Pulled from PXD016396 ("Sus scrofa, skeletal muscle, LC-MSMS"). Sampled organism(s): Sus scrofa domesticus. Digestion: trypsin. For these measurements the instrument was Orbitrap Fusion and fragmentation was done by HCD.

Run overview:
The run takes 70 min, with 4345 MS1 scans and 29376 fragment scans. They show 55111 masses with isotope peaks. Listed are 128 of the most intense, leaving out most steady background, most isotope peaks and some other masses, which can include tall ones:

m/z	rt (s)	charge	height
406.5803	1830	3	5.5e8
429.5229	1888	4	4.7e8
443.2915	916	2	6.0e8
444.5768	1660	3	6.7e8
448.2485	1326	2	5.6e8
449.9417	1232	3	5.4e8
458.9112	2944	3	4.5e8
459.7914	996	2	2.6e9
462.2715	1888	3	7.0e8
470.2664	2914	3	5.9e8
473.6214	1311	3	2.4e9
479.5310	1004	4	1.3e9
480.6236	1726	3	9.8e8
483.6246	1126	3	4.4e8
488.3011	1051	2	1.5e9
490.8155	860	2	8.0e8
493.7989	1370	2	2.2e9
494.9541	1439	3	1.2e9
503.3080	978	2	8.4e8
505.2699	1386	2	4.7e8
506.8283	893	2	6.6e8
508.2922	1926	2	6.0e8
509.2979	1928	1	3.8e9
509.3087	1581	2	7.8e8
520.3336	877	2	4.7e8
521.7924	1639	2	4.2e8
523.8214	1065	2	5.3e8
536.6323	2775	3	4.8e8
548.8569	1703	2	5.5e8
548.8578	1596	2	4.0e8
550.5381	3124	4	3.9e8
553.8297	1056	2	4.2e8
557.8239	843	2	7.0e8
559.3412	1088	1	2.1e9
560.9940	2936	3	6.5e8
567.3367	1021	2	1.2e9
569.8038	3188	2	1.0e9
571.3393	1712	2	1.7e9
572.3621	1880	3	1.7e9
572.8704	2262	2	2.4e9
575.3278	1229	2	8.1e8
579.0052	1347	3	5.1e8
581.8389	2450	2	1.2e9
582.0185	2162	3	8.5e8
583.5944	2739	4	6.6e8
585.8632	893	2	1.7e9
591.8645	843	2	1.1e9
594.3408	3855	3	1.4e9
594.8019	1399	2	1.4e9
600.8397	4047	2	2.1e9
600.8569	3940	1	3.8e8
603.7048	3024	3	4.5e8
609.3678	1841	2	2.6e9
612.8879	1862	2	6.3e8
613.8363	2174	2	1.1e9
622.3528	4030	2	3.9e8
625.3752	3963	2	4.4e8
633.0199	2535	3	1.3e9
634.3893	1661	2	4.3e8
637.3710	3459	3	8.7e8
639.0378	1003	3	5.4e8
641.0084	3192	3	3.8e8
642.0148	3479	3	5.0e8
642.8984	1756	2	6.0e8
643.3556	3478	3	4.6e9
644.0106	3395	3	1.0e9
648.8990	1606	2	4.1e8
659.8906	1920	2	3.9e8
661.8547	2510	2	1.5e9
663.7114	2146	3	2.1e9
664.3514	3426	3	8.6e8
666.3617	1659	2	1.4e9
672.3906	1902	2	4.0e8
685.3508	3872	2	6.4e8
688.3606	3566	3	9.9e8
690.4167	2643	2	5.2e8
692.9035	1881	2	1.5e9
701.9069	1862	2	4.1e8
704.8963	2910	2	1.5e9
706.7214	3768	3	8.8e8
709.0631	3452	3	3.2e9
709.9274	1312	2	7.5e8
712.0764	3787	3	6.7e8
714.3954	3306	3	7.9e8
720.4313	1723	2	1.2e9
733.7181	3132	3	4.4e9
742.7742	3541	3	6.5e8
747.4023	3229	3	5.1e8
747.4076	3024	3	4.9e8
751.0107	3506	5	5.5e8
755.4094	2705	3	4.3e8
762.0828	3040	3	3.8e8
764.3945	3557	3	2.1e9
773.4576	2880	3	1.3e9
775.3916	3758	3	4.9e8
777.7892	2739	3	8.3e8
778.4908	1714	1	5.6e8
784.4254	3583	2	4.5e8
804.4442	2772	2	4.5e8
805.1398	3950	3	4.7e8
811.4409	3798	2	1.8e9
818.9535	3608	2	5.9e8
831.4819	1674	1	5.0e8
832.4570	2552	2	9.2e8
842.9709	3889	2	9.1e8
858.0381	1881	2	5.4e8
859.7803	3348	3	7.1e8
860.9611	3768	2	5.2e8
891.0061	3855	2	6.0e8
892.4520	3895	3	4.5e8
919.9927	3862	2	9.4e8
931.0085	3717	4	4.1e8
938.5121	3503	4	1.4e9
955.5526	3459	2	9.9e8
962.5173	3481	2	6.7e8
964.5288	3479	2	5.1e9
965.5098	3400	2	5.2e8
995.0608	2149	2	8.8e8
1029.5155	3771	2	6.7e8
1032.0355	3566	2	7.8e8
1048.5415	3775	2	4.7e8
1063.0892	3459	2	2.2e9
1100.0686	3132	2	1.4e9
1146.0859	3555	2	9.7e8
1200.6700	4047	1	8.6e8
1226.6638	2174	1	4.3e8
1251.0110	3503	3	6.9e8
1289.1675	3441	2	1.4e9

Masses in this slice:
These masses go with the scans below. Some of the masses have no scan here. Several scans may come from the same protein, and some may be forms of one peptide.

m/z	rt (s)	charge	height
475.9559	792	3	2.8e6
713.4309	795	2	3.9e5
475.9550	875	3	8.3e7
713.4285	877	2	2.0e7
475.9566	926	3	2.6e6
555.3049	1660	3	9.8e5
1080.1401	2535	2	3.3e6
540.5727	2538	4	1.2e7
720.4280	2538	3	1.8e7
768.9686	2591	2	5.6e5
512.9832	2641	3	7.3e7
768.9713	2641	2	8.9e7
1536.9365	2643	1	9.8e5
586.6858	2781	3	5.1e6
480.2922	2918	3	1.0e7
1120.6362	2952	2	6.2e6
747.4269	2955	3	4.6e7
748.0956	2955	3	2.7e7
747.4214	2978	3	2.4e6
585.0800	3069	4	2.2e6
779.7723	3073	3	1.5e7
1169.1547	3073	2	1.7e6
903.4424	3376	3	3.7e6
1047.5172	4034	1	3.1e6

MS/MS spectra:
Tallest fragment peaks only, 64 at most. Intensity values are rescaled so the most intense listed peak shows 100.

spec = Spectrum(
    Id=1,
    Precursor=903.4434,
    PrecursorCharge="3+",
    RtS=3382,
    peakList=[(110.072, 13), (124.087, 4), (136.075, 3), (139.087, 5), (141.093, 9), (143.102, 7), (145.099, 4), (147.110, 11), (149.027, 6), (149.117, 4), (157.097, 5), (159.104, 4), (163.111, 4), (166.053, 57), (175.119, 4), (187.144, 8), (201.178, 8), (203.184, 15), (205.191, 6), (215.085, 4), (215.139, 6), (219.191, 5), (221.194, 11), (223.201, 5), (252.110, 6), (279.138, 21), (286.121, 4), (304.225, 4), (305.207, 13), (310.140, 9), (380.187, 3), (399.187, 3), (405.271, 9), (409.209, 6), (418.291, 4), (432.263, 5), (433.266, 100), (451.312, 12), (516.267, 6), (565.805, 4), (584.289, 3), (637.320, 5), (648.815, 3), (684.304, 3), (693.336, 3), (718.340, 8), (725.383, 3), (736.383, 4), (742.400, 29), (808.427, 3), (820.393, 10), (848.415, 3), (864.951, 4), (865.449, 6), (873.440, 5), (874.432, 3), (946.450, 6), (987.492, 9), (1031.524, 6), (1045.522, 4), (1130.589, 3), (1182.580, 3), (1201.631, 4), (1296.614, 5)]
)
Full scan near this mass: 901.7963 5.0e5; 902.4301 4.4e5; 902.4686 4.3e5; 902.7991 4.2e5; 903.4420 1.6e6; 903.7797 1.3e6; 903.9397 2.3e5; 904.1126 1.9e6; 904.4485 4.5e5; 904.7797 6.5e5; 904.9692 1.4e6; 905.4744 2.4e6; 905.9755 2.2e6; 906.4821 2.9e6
Proposed peptide: [iTRAQ8plex]-QPPDPPVDVEVHNPTAEAMTIM[Oxidation] (0.65)
Protein: Titin (A0A480SN35), if the peptide is right
Ion assignments:
- 110.072: imm(H)
- 166.053: y1
- 215.139: y2-CH4SO
- 252.110: internal HN
- 279.138: y2
- 310.140: internal PPD
- 380.187: y3
- 399.187: internal PTAE
- 405.271: a1
- 409.209: internal DPPV
- 433.266: b1
- 637.320: internal PPVDVE
- 718.340: y7-CH4SO
- 725.383: b4-NH3
- 742.400: b4
- 864.951: b13++
- 865.449: b13++ M+1

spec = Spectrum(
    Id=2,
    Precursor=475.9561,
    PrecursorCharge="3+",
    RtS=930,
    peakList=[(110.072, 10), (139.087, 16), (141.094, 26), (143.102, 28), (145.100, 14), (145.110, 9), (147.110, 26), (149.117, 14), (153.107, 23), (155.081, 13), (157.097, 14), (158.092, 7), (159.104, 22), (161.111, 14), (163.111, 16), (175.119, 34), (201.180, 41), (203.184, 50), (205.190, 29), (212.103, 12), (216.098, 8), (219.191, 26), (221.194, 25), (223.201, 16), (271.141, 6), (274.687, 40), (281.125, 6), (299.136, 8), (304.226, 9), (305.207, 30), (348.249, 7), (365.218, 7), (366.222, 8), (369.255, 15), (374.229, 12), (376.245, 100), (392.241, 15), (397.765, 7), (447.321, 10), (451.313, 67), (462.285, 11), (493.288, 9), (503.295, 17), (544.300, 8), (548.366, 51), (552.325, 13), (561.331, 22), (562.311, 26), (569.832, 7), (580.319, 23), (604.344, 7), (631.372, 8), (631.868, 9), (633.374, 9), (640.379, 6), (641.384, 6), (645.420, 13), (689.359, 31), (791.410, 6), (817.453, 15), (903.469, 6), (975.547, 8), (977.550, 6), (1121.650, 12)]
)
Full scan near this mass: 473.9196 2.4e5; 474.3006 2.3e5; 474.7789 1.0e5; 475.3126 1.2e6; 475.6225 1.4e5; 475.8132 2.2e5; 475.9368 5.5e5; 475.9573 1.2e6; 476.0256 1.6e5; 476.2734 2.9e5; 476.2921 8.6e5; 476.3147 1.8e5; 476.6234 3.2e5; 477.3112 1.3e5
Proposed peptide: [iTRAQ8plex]-K[iTRAQ8plex]GESQLR (0.90)
Protein: Titin (A0A480SN35)
Ion assignments:
- 158.092: y1-NH3
- 175.119: y1
- 369.255: b1++
- 397.765: b2++
- 462.285: b3++
- 503.295: y4
- 561.331: b5-NH3++
- 569.832: b5++
- 689.359: y6
- 1121.650: b5-NH3

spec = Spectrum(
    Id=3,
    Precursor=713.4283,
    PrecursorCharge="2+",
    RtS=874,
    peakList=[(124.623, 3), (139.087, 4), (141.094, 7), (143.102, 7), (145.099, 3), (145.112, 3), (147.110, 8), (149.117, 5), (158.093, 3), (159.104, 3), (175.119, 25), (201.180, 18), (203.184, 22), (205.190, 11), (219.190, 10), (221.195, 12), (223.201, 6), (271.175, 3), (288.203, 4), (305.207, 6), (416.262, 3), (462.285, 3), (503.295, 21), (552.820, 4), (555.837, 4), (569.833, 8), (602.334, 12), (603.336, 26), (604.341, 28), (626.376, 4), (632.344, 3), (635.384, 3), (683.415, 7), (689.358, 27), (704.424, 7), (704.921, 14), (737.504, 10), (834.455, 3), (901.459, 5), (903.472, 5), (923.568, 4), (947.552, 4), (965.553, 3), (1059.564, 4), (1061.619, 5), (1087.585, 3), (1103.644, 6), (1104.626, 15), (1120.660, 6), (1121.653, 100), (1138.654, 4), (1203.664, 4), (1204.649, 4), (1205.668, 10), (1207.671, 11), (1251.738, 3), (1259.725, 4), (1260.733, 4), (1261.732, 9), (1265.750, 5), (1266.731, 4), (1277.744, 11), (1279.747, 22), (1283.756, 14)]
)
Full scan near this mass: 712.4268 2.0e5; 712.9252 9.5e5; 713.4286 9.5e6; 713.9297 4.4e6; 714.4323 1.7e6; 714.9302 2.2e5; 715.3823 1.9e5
Same neutral mass as scan 2, at another charge. Shared peaks include scan 2's b5++, y1, y4 and y6.
Proposed peptide: [iTRAQ8plex]-K[iTRAQ8plex]GESQLR (0.99)
Protein: Titin (A0A480SN35)
Ion assignments:
- 158.093: y1-NH3
- 175.119: y1
- 271.175: y2-NH3
- 288.203: y2
- 416.262: y3
- 503.295: y4
- 569.833: b5++
- 626.376: b6++
- 632.344: y5
- 689.358: y6
- 704.424: p-H2O++
- 704.921: p-NH3++
- 737.504: b1
- 923.568: b3
- 1120.660: b5-H2O
- 1121.653: b5-NH3
- 1138.654: b5
- 1251.738: b6

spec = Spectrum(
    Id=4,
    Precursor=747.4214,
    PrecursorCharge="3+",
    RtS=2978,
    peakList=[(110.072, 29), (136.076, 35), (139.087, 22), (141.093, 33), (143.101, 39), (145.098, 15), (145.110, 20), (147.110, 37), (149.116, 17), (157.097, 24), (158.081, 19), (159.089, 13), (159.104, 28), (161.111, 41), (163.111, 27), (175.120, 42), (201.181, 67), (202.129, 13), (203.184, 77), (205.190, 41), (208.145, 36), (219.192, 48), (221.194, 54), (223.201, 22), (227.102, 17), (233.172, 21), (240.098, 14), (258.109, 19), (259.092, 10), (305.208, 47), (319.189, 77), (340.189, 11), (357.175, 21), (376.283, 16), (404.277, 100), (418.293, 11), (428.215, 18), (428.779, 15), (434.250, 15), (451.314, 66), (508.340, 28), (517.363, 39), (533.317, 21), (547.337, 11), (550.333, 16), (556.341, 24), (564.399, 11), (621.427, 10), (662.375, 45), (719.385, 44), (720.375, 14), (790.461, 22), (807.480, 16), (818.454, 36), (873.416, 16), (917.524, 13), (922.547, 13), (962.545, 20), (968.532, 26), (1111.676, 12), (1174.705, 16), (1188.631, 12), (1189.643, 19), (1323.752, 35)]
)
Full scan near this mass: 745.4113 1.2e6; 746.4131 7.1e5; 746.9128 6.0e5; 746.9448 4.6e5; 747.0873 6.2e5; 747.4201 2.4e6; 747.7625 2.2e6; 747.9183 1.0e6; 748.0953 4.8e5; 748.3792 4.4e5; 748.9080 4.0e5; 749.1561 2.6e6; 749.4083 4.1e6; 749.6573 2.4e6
Proposed peptide: [iTRAQ8plex]-VEEGVVPDK[iTRAQ8plex]EYVLR (0.99)
Protein: Titin (A0A480SN35)
Ion assignments:
- 136.076: imm(Y)
- 175.120: y1
- 340.189: y5++
- 376.283: a1
- 404.277: b1
- 533.317: b2
- 547.337: y6-H2O++
- 550.333: y4
- 556.341: y6++
- 719.385: b4
- 790.461: a5
- 818.454: b5
- 917.524: b6
- 968.532: b12-NH3++
- 1111.676: y6
- 1323.752: y8

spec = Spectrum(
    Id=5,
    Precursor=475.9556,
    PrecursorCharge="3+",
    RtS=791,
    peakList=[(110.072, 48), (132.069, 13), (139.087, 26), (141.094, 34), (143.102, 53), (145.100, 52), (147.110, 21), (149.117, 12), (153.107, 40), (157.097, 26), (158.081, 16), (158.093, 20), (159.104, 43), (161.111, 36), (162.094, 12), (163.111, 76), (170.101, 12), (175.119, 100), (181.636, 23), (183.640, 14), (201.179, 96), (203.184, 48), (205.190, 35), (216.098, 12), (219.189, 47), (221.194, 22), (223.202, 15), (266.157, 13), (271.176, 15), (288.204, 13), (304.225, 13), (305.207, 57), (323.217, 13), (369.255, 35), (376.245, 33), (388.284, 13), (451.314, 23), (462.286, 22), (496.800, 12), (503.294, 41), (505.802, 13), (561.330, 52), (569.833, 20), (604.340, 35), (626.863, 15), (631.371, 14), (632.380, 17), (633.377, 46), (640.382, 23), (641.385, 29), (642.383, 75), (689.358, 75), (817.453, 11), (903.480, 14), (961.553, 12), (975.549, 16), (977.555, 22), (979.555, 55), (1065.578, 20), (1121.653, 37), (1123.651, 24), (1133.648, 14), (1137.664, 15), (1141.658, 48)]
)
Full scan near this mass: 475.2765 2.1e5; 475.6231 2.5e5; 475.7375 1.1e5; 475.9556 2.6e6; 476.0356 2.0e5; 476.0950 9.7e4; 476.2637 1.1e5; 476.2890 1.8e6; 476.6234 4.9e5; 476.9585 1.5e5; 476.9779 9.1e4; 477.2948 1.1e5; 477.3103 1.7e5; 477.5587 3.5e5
The same precursor as scan 2, but 2 min earlier. Recurring here: that scan's b1++, b3++, b5++, y1, y4 and y6.
Proposed peptide: [iTRAQ8plex]-K[iTRAQ8plex]GESQLR (0.98)
Protein: Titin (A0A480SN35)
Ion assignments:
- 158.093: y1-NH3
- 175.119: y1
- 271.176: y2-NH3
- 288.204: y2
- 369.255: b1++
- 462.286: b3++
- 496.800: b4-H2O++
- 503.294: y4
- 505.802: b4++
- 561.330: b5-NH3++
- 569.833: b5++
- 689.358: y6
- 1121.653: b5-NH3

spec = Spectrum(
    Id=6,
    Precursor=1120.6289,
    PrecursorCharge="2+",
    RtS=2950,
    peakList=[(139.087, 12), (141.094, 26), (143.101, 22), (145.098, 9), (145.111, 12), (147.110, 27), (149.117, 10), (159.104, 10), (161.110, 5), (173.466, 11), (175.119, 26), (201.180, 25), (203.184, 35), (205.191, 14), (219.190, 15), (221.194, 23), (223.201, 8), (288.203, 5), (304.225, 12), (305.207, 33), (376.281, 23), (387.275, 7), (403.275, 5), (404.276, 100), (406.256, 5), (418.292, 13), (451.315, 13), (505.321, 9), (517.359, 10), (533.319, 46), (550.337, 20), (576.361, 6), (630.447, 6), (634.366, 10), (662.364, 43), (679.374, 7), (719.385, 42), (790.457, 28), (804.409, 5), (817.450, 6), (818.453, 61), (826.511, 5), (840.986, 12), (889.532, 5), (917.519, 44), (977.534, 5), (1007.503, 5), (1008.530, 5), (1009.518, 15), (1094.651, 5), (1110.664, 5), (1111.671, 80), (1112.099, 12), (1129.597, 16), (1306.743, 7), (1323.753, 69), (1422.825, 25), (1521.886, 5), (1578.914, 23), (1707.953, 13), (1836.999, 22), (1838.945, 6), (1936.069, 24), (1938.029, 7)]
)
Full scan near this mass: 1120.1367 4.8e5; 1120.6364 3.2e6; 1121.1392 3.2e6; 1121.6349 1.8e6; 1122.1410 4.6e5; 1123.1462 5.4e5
The same neutral mass as scan 4, at another charge and at about the same time. Recurring here: scan 4's b2, b4, b5, b6, y1, y4, y6 and y8.
Proposed peptide: [iTRAQ8plex]-VEEGVVPDK[iTRAQ8plex]EYVLR (0.99)
Protein: Titin (A0A480SN35)
Ion assignments:
- 175.119: y1
- 288.203: y2
- 376.281: a1
- 387.275: y3
- 404.276: b1
- 505.321: a2
- 533.319: b2
- 550.337: y4
- 634.366: a3
- 662.364: b3
- 679.374: y5
- 719.385: b4
- 790.457: a5
- 818.453: b5
- 889.532: a6
- 917.519: b6
- 1094.651: y6-NH3
- 1111.671: y6
- 1129.597: b8
- 1306.743: y8-NH3
- 1323.753: y8
- 1422.825: y9
- 1521.886: y10
- 1578.914: y11
- 1707.953: y12
- 1836.999: y13
- 1936.069: b12-NH3

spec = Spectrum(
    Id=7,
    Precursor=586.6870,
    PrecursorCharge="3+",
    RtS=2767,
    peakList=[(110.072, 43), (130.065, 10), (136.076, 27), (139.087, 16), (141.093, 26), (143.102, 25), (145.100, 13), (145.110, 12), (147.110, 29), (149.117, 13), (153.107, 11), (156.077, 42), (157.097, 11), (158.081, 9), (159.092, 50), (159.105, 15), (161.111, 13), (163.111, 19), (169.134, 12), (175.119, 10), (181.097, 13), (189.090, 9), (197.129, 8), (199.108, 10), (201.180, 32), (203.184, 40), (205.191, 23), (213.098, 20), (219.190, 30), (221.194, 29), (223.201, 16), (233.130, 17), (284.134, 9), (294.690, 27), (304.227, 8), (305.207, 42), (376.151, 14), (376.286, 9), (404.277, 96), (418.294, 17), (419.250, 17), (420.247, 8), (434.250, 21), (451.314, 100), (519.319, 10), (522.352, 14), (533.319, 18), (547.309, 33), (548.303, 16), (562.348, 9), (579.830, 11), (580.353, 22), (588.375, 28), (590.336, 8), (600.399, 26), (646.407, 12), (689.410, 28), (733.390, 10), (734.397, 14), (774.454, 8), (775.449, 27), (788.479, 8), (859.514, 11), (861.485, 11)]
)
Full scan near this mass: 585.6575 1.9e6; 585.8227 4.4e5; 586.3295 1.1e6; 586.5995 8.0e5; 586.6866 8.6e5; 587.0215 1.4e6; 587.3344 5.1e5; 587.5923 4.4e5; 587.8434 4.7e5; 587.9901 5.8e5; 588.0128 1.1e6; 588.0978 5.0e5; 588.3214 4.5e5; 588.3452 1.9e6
Proposed peptide: [iTRAQ8plex]-VPVPTVSWHK[iTRAQ8plex] (0.99)
Protein: Titin (A0A480SN35)
Ion assignments:
- 110.072: imm(H)
- 159.092: imm(W)
- 294.690: y2++
- 376.286: a1
- 404.277: b1
- 451.314: y1
- 579.830: y7++
- 588.375: y2
- 600.399: b3
- 774.454: y3
- 861.485: y4

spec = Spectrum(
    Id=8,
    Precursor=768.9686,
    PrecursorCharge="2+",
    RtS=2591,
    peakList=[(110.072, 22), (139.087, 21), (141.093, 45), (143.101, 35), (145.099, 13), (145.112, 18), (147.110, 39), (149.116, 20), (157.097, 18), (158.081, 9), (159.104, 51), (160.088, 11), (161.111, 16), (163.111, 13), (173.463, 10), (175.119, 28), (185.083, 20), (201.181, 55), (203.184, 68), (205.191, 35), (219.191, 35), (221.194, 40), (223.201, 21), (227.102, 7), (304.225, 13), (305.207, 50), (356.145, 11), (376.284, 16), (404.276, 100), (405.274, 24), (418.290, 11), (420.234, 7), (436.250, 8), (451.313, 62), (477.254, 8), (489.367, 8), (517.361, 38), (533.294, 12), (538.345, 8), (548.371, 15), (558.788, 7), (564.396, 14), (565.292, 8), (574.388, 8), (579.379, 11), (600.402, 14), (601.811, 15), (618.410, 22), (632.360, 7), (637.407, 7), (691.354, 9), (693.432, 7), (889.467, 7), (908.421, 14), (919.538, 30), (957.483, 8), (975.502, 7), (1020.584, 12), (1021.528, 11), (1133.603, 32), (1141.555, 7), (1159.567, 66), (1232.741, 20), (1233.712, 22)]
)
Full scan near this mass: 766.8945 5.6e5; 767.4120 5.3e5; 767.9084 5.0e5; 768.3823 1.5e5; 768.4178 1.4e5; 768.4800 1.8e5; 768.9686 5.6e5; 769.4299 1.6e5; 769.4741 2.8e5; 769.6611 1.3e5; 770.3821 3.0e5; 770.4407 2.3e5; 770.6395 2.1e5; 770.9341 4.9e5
Proposed peptide: [iTRAQ8plex]-VITPEEIK[iTRAQ8plex] (0.99)
Protein: Titin (A0A480SN35)
Ion assignments:
- 305.207: intact tag
- 376.284: a1
- 404.276: b1
- 451.313: y1
- 489.367: a2
- 517.361: b2
- 564.396: y2
- 600.402: b3-H2O
- 618.410: b3
- 693.432: y3
- 919.538: y5
- 1020.584: y6

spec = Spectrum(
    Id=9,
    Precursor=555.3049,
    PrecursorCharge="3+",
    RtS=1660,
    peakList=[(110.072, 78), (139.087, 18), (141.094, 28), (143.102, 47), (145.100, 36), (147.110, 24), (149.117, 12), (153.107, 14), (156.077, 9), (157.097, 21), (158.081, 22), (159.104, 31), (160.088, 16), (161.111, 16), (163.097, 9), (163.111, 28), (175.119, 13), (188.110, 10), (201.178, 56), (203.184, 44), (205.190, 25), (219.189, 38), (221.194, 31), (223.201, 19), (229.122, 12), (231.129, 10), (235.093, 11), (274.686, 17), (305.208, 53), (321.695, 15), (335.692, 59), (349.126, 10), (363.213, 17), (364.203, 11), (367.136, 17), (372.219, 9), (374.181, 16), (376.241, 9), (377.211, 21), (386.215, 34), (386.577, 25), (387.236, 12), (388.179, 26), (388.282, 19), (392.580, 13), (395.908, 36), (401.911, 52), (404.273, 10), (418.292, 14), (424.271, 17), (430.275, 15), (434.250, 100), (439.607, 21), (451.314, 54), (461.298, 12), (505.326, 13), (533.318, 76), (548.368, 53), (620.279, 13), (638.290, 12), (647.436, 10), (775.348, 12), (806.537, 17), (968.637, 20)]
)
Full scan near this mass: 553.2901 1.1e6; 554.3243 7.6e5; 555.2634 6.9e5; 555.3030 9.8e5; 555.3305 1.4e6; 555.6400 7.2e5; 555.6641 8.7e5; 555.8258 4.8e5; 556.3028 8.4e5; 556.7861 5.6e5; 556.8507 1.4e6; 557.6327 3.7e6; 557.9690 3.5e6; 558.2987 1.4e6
Proposed peptide: NDHISAHLEVPK[iTRAQ8plex] (0.99)
Protein: Titin (A0A480SN35)
Ion assignments:
- 110.072: imm(H)
- 274.686: y2++
- 349.126: b3-H2O
- 367.136: b3
- 388.179: b7++
- 451.314: y1
- 548.368: y2
- 620.279: b6-H2O
- 638.290: b6
- 647.436: y3
- 775.348: b7

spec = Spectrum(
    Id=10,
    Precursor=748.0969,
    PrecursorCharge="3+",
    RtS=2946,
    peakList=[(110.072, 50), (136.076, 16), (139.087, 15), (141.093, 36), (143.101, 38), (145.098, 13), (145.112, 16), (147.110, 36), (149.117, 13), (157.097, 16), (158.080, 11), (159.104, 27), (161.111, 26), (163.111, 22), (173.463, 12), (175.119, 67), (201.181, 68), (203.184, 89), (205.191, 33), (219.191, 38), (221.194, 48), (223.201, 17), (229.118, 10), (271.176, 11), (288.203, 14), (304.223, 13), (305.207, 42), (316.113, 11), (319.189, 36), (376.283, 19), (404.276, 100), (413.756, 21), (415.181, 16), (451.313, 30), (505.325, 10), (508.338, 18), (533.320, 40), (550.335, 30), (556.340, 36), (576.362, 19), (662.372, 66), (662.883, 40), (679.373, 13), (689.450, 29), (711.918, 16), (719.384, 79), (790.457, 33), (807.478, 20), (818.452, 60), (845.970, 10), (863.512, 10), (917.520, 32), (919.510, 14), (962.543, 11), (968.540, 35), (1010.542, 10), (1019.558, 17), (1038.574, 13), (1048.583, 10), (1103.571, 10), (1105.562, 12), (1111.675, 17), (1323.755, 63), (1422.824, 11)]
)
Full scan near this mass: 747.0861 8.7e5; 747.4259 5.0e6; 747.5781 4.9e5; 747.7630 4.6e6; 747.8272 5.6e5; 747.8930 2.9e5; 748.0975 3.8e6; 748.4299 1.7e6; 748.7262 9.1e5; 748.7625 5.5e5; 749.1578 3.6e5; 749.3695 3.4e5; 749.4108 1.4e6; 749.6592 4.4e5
Proposed peptide: [iTRAQ8plex]-VEEGVVPDK[iTRAQ8plex]EYVLR with an M+2 precursor (0.99)
Protein: Titin (A0A480SN35)
Ion assignments:
- 136.076: imm(Y)
- 157.097: internal GV
- 175.119: y1
- 271.176: y2-NH3
- 288.203: y2
- 316.113: internal EEG
- 376.283: a1
- 404.276: b1
- 415.181: internal EEGV
- 505.325: a2
- 533.320: b2
- 550.335: y4
- 556.340: y6++
- 662.372: b3
- 679.373: y5
- 711.918: y9++
- 719.384: b4
- 790.457: a5
- 818.452: b5
- 845.970: b10++
- 917.520: b6
- 968.540: b12-NH3++
- 1111.675: y6
- 1323.755: y8
- 1422.824: y9

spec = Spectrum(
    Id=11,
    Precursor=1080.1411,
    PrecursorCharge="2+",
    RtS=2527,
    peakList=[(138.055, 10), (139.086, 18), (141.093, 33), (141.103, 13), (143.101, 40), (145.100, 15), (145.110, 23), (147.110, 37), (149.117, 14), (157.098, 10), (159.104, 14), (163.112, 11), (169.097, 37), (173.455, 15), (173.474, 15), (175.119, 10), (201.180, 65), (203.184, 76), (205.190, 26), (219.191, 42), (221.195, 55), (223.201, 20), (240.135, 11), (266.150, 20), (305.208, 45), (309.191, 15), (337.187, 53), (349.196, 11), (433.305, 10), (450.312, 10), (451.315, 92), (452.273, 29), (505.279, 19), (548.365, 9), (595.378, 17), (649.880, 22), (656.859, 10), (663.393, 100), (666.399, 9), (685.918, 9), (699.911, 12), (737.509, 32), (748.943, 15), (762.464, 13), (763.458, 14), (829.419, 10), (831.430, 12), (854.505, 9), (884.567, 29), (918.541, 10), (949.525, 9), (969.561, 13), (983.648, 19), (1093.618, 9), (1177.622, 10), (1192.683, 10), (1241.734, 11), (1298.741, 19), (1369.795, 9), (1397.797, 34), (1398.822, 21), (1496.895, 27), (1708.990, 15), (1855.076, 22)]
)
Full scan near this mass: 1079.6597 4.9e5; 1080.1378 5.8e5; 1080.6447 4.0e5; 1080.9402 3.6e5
Proposed peptide: [iTRAQ8plex]-FK[iTRAQ8plex]VEEGVVPDK[iTRAQ8plex] (0.99)
Protein: Titin (A0A480SN35)
Ion assignments:
- 305.208: intact tag
- 433.305: y1-H2O
- 451.315: y1
- 452.273: b1
- 649.880: b6++
- 663.393: y3
- 748.943: b8++
- 762.464: y4
- 854.505: y10++
- 884.567: b2
- 918.541: y6
- 983.648: b3
- 1241.734: b5
- 1298.741: b6
- 1397.797: b7
- 1496.895: b8
- 1708.990: b10

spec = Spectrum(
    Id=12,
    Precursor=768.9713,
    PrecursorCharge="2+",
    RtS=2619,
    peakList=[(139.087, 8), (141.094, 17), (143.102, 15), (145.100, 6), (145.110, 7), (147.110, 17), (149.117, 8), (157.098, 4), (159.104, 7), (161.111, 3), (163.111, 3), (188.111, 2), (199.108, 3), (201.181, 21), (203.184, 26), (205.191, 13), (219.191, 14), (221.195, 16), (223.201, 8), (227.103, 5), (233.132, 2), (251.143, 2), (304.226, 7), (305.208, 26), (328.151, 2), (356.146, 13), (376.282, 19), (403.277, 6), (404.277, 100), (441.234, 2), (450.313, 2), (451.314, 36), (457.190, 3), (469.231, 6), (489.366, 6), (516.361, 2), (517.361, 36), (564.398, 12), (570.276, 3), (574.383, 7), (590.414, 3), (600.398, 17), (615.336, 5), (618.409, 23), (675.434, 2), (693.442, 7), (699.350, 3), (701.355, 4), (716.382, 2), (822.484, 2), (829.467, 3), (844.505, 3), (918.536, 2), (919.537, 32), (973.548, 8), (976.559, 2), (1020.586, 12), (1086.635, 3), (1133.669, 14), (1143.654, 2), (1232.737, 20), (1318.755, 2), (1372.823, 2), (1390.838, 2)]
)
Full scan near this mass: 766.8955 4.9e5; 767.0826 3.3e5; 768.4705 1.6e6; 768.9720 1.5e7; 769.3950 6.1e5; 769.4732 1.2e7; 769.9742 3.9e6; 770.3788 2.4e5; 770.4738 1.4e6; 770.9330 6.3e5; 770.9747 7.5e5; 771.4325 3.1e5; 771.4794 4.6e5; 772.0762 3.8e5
Same precursor as scan 8 and at about the same time. Shared peaks include that scan's b1, b2, b3, y1, y2, y3, y5 and y6.
Proposed peptide: [iTRAQ8plex]-VITPEEIK[iTRAQ8plex] (0.99)
Protein: Titin (A0A480SN35)
Ion assignments:
- 199.108: internal TP
- 227.103: internal PE
- 328.151: internal TPE
- 356.146: internal PEE
- 376.282: a1
- 404.277: b1
- 441.234: internal ITPE
- 451.314: y1
- 457.190: internal TPEE
- 469.231: internal PEEI
- 489.366: a2
- 517.361: b2
- 564.398: y2
- 590.414: a3
- 600.398: b3-H2O
- 618.409: b3
- 675.434: y3-H2O
- 693.442: y3
- 822.484: y4
- 844.505: b5
- 919.537: y5
- 973.548: b6
- 1020.586: y6
- 1086.635: b7
- 1133.669: y7

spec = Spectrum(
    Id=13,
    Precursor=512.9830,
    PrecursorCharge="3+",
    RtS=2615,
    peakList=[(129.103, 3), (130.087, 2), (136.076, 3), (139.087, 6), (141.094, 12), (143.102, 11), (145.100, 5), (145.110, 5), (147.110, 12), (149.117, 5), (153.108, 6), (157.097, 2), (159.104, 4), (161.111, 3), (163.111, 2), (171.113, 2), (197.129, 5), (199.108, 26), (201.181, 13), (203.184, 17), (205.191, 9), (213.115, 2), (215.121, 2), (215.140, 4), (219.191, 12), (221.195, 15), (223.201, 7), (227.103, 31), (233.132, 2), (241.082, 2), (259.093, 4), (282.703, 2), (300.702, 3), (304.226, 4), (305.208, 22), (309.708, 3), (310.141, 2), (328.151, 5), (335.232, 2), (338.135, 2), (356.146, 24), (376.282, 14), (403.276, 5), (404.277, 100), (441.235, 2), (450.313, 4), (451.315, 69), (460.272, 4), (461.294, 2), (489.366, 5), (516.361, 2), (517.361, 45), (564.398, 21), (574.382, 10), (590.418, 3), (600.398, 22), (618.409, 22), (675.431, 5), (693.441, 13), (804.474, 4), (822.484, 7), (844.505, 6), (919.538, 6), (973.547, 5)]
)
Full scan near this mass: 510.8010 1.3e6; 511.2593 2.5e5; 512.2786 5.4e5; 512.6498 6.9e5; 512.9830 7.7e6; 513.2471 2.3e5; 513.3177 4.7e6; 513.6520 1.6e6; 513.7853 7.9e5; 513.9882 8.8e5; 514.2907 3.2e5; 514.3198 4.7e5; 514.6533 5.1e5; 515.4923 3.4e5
The same neutral mass as scan 12, in a different charge state and at about the same time. Recurring here: scan 12's b3, b5, b6, y1, y2, y3, y4 and y5.
Proposed peptide: [iTRAQ8plex]-VITPEEIK[iTRAQ8plex] (0.99)
Protein: Titin (A0A480SN35)
Ion assignments:
- 171.113: internal TP-CO
- 197.129: internal IT-H2O
- 199.108: internal TP
- 215.140: internal IT
- 227.103: internal PE
- 241.082: internal EE-H2O
- 259.093: internal EE
- 282.703: y2++
- 328.151: internal TPE
- 338.135: internal PEE-H2O
- 356.146: internal PEE
- 376.282: a1
- 404.277: b1
- 441.235: internal ITPE
- 451.315: y1
- 460.272: y5++
- 489.366: a2
- 517.361: b2
- 564.398: y2
- 590.418: a3
- 600.398: b3-H2O
- 618.409: b3
- 675.431: y3-H2O
- 693.441: y3
- 804.474: y4-H2O
- 822.484: y4
- 844.505: b5
- 919.538: y5
- 973.547: b6

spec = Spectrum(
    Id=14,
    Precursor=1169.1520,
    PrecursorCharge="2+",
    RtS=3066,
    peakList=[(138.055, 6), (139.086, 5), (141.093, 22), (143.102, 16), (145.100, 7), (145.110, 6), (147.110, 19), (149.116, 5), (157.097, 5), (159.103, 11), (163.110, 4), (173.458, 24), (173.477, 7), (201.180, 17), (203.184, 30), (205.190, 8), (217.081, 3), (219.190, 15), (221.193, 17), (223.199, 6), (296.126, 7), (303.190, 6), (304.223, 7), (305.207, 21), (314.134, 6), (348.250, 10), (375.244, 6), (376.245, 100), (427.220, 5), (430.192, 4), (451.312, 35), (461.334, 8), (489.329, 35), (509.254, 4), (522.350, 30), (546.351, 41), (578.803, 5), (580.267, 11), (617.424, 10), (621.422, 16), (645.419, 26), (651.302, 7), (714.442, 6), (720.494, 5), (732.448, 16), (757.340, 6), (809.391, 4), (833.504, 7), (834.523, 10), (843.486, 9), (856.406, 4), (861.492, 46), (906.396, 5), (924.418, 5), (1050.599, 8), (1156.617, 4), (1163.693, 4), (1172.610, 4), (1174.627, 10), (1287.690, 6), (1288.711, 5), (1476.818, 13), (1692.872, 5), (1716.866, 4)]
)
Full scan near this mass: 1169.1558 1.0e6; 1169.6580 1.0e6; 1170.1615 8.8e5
Proposed peptide: [iTRAQ8plex]-AIGVSEPSEISENVVAK[iTRAQ8plex] (0.99)
Protein: Titin (A0A480SN35)
Ion assignments:
- 157.097: internal GV
- 217.081: internal SE
- 305.207: intact tag
- 314.134: internal SEP
- 348.250: a1
- 376.245: b1
- 430.192: internal SENV
- 451.312: y1
- 461.334: a2
- 489.329: b2
- 522.350: y2
- 546.351: b3
- 617.424: a4
- 621.422: y3
- 645.419: b4
- 714.442: b5-H2O
- 720.494: y4
- 732.448: b5
- 834.523: y5
- 843.486: b6-H2O
- 861.492: b6
- 1050.599: y7
- 1156.617: b9-H2O
- 1163.693: y8
- 1174.627: b9
- 1287.690: b10
- 1476.818: y11
- 1692.872: y13
- 1716.866: b14

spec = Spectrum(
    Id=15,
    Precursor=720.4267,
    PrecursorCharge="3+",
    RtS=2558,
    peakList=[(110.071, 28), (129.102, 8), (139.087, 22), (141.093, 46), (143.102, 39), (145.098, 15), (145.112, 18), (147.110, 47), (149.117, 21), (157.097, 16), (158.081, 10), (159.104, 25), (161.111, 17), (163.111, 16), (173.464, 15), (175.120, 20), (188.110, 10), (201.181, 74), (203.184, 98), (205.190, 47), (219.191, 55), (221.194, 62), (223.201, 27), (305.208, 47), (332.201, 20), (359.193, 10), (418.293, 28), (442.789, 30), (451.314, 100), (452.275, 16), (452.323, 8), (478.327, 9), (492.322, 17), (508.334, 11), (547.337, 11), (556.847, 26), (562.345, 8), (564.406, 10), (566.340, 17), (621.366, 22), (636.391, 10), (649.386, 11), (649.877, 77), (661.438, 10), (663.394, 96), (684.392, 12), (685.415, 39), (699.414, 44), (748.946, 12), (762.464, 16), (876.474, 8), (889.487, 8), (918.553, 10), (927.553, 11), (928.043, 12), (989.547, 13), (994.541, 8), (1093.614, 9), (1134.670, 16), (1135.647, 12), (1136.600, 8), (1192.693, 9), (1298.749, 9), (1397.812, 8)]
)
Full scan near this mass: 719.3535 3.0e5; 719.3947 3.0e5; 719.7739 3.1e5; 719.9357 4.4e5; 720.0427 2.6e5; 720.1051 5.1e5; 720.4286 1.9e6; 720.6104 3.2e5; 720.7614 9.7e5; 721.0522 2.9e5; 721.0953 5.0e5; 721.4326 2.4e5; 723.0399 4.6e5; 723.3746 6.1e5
Same neutral mass as scan 11, in a different charge state. Recurring here: scan 11's b6, b6++, b7, b8++, y1, y3, y4 and y6.
Proposed peptide: [iTRAQ8plex]-FK[iTRAQ8plex]VEEGVVPDK[iTRAQ8plex] (0.99)
Protein: Titin (A0A480SN35)
Ion assignments:
- 332.201: y3++
- 442.789: b2++
- 451.314: y1
- 452.275: b1
- 492.322: b3++
- 556.847: b4++
- 566.340: y2
- 621.366: b5++
- 649.877: b6++
- 663.394: y3
- 699.414: b7++
- 748.946: b8++
- 762.464: y4
- 918.553: y6
- 1298.749: b6
- 1397.812: b7

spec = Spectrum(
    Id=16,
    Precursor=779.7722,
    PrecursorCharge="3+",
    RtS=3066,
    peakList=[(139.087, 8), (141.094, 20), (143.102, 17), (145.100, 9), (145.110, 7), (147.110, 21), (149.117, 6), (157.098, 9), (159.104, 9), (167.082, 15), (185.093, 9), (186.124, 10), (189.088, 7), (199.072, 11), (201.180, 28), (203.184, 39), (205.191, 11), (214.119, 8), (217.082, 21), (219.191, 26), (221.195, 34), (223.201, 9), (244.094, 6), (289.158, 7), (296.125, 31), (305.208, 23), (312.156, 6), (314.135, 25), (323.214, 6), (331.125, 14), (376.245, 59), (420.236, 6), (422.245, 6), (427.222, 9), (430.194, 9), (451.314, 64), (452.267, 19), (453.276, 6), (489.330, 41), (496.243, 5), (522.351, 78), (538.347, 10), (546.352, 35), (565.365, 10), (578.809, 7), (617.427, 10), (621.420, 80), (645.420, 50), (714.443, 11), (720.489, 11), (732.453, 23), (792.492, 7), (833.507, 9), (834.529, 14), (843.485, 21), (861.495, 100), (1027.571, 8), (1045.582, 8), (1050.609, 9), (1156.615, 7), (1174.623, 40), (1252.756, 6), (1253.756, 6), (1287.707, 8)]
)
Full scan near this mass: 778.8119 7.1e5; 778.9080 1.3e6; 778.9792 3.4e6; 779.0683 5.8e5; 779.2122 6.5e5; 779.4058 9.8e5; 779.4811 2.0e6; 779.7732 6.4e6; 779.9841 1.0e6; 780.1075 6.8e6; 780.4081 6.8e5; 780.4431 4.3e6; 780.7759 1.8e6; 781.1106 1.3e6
The same neutral mass as scan 14, at another charge and at about the same time. Shared peaks include that scan's b9, b10, y1, y2, y3, y4, y5 and y7.
Proposed peptide: [iTRAQ8plex]-AIGVSEPSEISENVVAK[iTRAQ8plex] (0.99)
Protein: Titin (A0A480SN35)
Ion assignments:
- 157.098: internal GV
- 167.082: internal PS-H2O
- 185.093: internal PS
- 186.124: internal NV-CO
- 189.088: internal SE-CO
- 199.072: internal SE-H2O
- 214.119: internal NV
- 217.082: internal SE
- 244.094: internal EN
- 296.125: internal SEP-H2O
- 314.135: internal SEP
- 331.125: internal SEN
- 376.245: b1
- 430.194: internal SENV
- 451.314: y1
- 489.330: b2
- 522.351: y2
- 546.352: b3
- 617.427: a4
- 621.420: y3
- 645.420: b4
- 714.443: b5-H2O
- 720.489: y4
- 732.453: b5
- 834.529: y5
- 843.485: b6-H2O
- 861.495: b6
- 1027.571: b8-H2O
- 1045.582: b8
- 1050.609: y7
- 1156.615: b9-H2O
- 1174.623: b9
- 1287.707: b10

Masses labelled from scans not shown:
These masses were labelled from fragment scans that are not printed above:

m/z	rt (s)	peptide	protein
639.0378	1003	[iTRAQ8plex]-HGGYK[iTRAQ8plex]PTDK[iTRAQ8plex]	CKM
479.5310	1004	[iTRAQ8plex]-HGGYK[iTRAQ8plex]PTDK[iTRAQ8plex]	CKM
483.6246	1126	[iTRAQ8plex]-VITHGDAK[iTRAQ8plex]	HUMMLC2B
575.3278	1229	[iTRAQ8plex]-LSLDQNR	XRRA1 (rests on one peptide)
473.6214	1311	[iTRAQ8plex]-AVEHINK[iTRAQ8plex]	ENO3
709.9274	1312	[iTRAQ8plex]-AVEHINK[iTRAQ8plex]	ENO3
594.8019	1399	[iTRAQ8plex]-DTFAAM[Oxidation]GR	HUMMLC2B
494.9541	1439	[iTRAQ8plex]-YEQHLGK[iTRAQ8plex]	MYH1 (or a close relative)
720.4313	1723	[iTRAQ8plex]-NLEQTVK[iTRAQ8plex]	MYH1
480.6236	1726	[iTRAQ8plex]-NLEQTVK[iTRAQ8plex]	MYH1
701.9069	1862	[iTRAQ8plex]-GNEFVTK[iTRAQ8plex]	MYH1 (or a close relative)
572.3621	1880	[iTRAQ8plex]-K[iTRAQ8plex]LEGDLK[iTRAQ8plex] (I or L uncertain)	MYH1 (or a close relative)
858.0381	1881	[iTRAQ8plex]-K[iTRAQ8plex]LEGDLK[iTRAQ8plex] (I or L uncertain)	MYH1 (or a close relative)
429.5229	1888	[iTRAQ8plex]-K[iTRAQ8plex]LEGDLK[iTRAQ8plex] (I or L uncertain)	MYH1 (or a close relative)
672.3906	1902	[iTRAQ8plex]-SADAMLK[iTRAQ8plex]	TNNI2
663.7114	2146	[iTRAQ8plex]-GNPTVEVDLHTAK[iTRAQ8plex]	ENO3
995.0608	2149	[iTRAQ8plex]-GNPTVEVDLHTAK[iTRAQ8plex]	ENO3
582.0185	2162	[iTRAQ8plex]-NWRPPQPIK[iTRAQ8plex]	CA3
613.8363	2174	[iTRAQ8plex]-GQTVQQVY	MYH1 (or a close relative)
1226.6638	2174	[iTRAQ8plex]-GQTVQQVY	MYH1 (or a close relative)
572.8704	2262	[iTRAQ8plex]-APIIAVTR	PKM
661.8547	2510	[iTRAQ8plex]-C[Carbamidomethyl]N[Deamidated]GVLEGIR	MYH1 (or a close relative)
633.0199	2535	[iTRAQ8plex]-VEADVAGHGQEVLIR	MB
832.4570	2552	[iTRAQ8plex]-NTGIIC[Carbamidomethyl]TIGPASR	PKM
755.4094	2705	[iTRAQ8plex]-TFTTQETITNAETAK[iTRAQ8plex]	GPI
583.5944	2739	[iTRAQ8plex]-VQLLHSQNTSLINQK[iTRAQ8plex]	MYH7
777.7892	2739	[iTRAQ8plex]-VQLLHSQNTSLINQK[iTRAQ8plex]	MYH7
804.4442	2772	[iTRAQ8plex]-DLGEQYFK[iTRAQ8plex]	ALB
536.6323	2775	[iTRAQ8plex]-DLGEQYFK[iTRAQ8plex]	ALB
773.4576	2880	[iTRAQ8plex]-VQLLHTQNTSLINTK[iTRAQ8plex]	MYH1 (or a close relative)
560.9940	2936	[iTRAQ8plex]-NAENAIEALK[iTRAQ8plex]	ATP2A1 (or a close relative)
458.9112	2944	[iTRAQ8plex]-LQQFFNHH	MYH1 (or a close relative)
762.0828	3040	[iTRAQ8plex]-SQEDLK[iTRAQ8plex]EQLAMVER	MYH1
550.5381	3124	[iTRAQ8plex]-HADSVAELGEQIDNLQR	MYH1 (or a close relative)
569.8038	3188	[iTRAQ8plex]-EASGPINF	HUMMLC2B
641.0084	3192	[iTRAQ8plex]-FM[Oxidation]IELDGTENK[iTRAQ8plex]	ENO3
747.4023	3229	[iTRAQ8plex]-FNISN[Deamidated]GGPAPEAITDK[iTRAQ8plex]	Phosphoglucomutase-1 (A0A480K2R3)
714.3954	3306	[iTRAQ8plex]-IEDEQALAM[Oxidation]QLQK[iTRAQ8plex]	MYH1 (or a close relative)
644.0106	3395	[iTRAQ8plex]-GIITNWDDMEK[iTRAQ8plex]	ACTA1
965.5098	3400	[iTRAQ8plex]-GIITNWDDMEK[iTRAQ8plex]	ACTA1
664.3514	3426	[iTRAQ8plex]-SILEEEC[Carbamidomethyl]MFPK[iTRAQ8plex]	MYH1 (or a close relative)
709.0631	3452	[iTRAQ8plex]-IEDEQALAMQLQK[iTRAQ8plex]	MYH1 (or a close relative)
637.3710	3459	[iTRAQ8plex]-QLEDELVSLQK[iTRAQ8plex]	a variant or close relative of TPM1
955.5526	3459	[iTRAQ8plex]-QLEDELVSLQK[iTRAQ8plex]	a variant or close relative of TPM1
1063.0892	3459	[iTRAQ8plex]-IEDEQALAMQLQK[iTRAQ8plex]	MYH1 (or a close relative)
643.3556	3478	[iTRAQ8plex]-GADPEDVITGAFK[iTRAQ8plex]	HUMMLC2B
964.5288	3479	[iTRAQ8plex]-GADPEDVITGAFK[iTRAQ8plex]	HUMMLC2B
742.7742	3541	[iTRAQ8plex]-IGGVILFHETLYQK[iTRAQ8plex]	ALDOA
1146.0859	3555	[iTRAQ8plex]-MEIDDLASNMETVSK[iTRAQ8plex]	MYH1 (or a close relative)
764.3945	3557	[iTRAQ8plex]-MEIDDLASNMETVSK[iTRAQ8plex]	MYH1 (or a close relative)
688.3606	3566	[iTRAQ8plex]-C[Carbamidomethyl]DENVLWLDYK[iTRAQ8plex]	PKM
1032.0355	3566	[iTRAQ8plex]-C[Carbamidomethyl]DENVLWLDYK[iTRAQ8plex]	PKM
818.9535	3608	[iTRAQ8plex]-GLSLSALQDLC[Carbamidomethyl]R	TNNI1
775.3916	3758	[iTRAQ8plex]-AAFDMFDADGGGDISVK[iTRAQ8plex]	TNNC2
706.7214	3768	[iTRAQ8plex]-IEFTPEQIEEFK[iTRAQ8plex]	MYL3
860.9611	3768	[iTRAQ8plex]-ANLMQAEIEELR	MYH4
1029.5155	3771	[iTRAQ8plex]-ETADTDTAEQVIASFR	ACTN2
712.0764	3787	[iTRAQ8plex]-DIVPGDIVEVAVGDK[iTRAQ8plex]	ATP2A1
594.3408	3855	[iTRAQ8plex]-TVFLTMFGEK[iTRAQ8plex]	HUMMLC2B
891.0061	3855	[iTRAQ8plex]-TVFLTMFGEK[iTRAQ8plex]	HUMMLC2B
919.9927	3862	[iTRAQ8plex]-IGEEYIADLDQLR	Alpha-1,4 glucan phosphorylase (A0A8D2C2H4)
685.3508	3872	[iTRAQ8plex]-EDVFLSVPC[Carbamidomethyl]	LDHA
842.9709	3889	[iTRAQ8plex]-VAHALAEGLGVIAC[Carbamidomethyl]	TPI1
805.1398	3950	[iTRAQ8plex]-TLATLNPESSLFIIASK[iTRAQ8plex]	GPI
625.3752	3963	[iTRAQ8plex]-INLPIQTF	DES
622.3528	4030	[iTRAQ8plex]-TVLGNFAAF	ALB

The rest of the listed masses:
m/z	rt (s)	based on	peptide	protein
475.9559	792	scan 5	[iTRAQ8plex]-K[iTRAQ8plex]GESQLR	Titin (A0A480SN35)
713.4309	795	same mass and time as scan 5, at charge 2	[iTRAQ8plex]-K[iTRAQ8plex]GESQLR	Titin (A0A480SN35)
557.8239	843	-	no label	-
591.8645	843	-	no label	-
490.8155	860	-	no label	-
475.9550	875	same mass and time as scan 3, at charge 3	[iTRAQ8plex]-K[iTRAQ8plex]GESQLR	Titin (A0A480SN35)
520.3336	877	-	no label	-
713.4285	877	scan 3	[iTRAQ8plex]-K[iTRAQ8plex]GESQLR	Titin (A0A480SN35)
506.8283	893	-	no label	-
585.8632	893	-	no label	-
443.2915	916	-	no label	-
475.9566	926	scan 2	[iTRAQ8plex]-K[iTRAQ8plex]GESQLR	Titin (A0A480SN35)
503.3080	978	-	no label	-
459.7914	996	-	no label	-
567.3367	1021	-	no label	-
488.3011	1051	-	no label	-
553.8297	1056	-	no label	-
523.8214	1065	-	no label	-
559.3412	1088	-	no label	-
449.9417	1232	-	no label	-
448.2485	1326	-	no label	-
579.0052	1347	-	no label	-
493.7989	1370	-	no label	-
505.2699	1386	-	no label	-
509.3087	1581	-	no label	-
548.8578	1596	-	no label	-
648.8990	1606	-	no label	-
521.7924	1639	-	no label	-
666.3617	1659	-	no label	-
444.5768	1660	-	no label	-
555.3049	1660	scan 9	NDHISAHLEVPK[iTRAQ8plex]	Titin (A0A480SN35)
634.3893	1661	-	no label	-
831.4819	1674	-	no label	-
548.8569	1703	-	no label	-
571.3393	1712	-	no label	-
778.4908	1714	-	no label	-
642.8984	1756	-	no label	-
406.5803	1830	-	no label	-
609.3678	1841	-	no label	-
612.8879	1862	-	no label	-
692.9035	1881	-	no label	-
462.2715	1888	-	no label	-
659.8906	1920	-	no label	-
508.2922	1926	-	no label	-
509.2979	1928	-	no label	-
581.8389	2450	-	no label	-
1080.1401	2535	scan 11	[iTRAQ8plex]-FK[iTRAQ8plex]VEEGVVPDK[iTRAQ8plex]	Titin (A0A480SN35)
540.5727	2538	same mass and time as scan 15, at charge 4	[iTRAQ8plex]-FK[iTRAQ8plex]VEEGVVPDK[iTRAQ8plex]	Titin (A0A480SN35)
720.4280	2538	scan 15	[iTRAQ8plex]-FK[iTRAQ8plex]VEEGVVPDK[iTRAQ8plex]	Titin (A0A480SN35)
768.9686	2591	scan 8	[iTRAQ8plex]-VITPEEIK[iTRAQ8plex]	Titin (A0A480SN35)
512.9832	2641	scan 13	[iTRAQ8plex]-VITPEEIK[iTRAQ8plex]	Titin (A0A480SN35)
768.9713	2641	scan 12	[iTRAQ8plex]-VITPEEIK[iTRAQ8plex]	Titin (A0A480SN35)
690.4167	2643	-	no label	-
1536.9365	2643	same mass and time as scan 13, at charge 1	[iTRAQ8plex]-VITPEEIK[iTRAQ8plex]	Titin (A0A480SN35)
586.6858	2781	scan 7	[iTRAQ8plex]-VPVPTVSWHK[iTRAQ8plex]	Titin (A0A480SN35)
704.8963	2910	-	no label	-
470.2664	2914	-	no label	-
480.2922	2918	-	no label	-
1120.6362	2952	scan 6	[iTRAQ8plex]-VEEGVVPDK[iTRAQ8plex]EYVLR	Titin (A0A480SN35)
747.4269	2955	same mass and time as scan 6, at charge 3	[iTRAQ8plex]-VEEGVVPDK[iTRAQ8plex]EYVLR	Titin (A0A480SN35)
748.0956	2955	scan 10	[iTRAQ8plex]-VEEGVVPDK[iTRAQ8plex]EYVLR with an M+2 precursor	Titin (A0A480SN35)
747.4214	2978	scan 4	[iTRAQ8plex]-VEEGVVPDK[iTRAQ8plex]EYVLR	Titin (A0A480SN35)
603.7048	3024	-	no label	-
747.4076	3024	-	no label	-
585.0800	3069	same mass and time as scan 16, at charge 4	[iTRAQ8plex]-AIGVSEPSEISENVVAK[iTRAQ8plex]	Titin (A0A480SN35)
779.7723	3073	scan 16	[iTRAQ8plex]-AIGVSEPSEISENVVAK[iTRAQ8plex]	Titin (A0A480SN35)
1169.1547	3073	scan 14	[iTRAQ8plex]-AIGVSEPSEISENVVAK[iTRAQ8plex]	Titin (A0A480SN35)
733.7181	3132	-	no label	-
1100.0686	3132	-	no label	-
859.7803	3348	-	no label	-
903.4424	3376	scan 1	[iTRAQ8plex]-QPPDPPVDVEVHNPTAEAMTIM[Oxidation] (uncertain)	Titin (A0A480SN35), if the peptide is right
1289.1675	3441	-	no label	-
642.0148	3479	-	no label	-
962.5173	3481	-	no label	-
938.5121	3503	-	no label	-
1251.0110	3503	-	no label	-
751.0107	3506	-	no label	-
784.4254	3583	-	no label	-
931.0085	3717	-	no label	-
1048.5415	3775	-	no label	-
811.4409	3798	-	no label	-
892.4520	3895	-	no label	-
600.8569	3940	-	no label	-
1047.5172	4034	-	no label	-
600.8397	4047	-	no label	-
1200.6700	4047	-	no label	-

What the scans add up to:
- Scans 2, 3, 4, 5, 6, 7, 8, 9, 10, 11, 12, 13, 14, 15 and 16: 7 peptides of Titin (A0A480SN35). These scans cover residues 9119-9134, 9140-9156, 9188-9197, 9212-9223, 9494-9501 and 9536-9542 of its 28113 residues. Scan 1 may belong here too.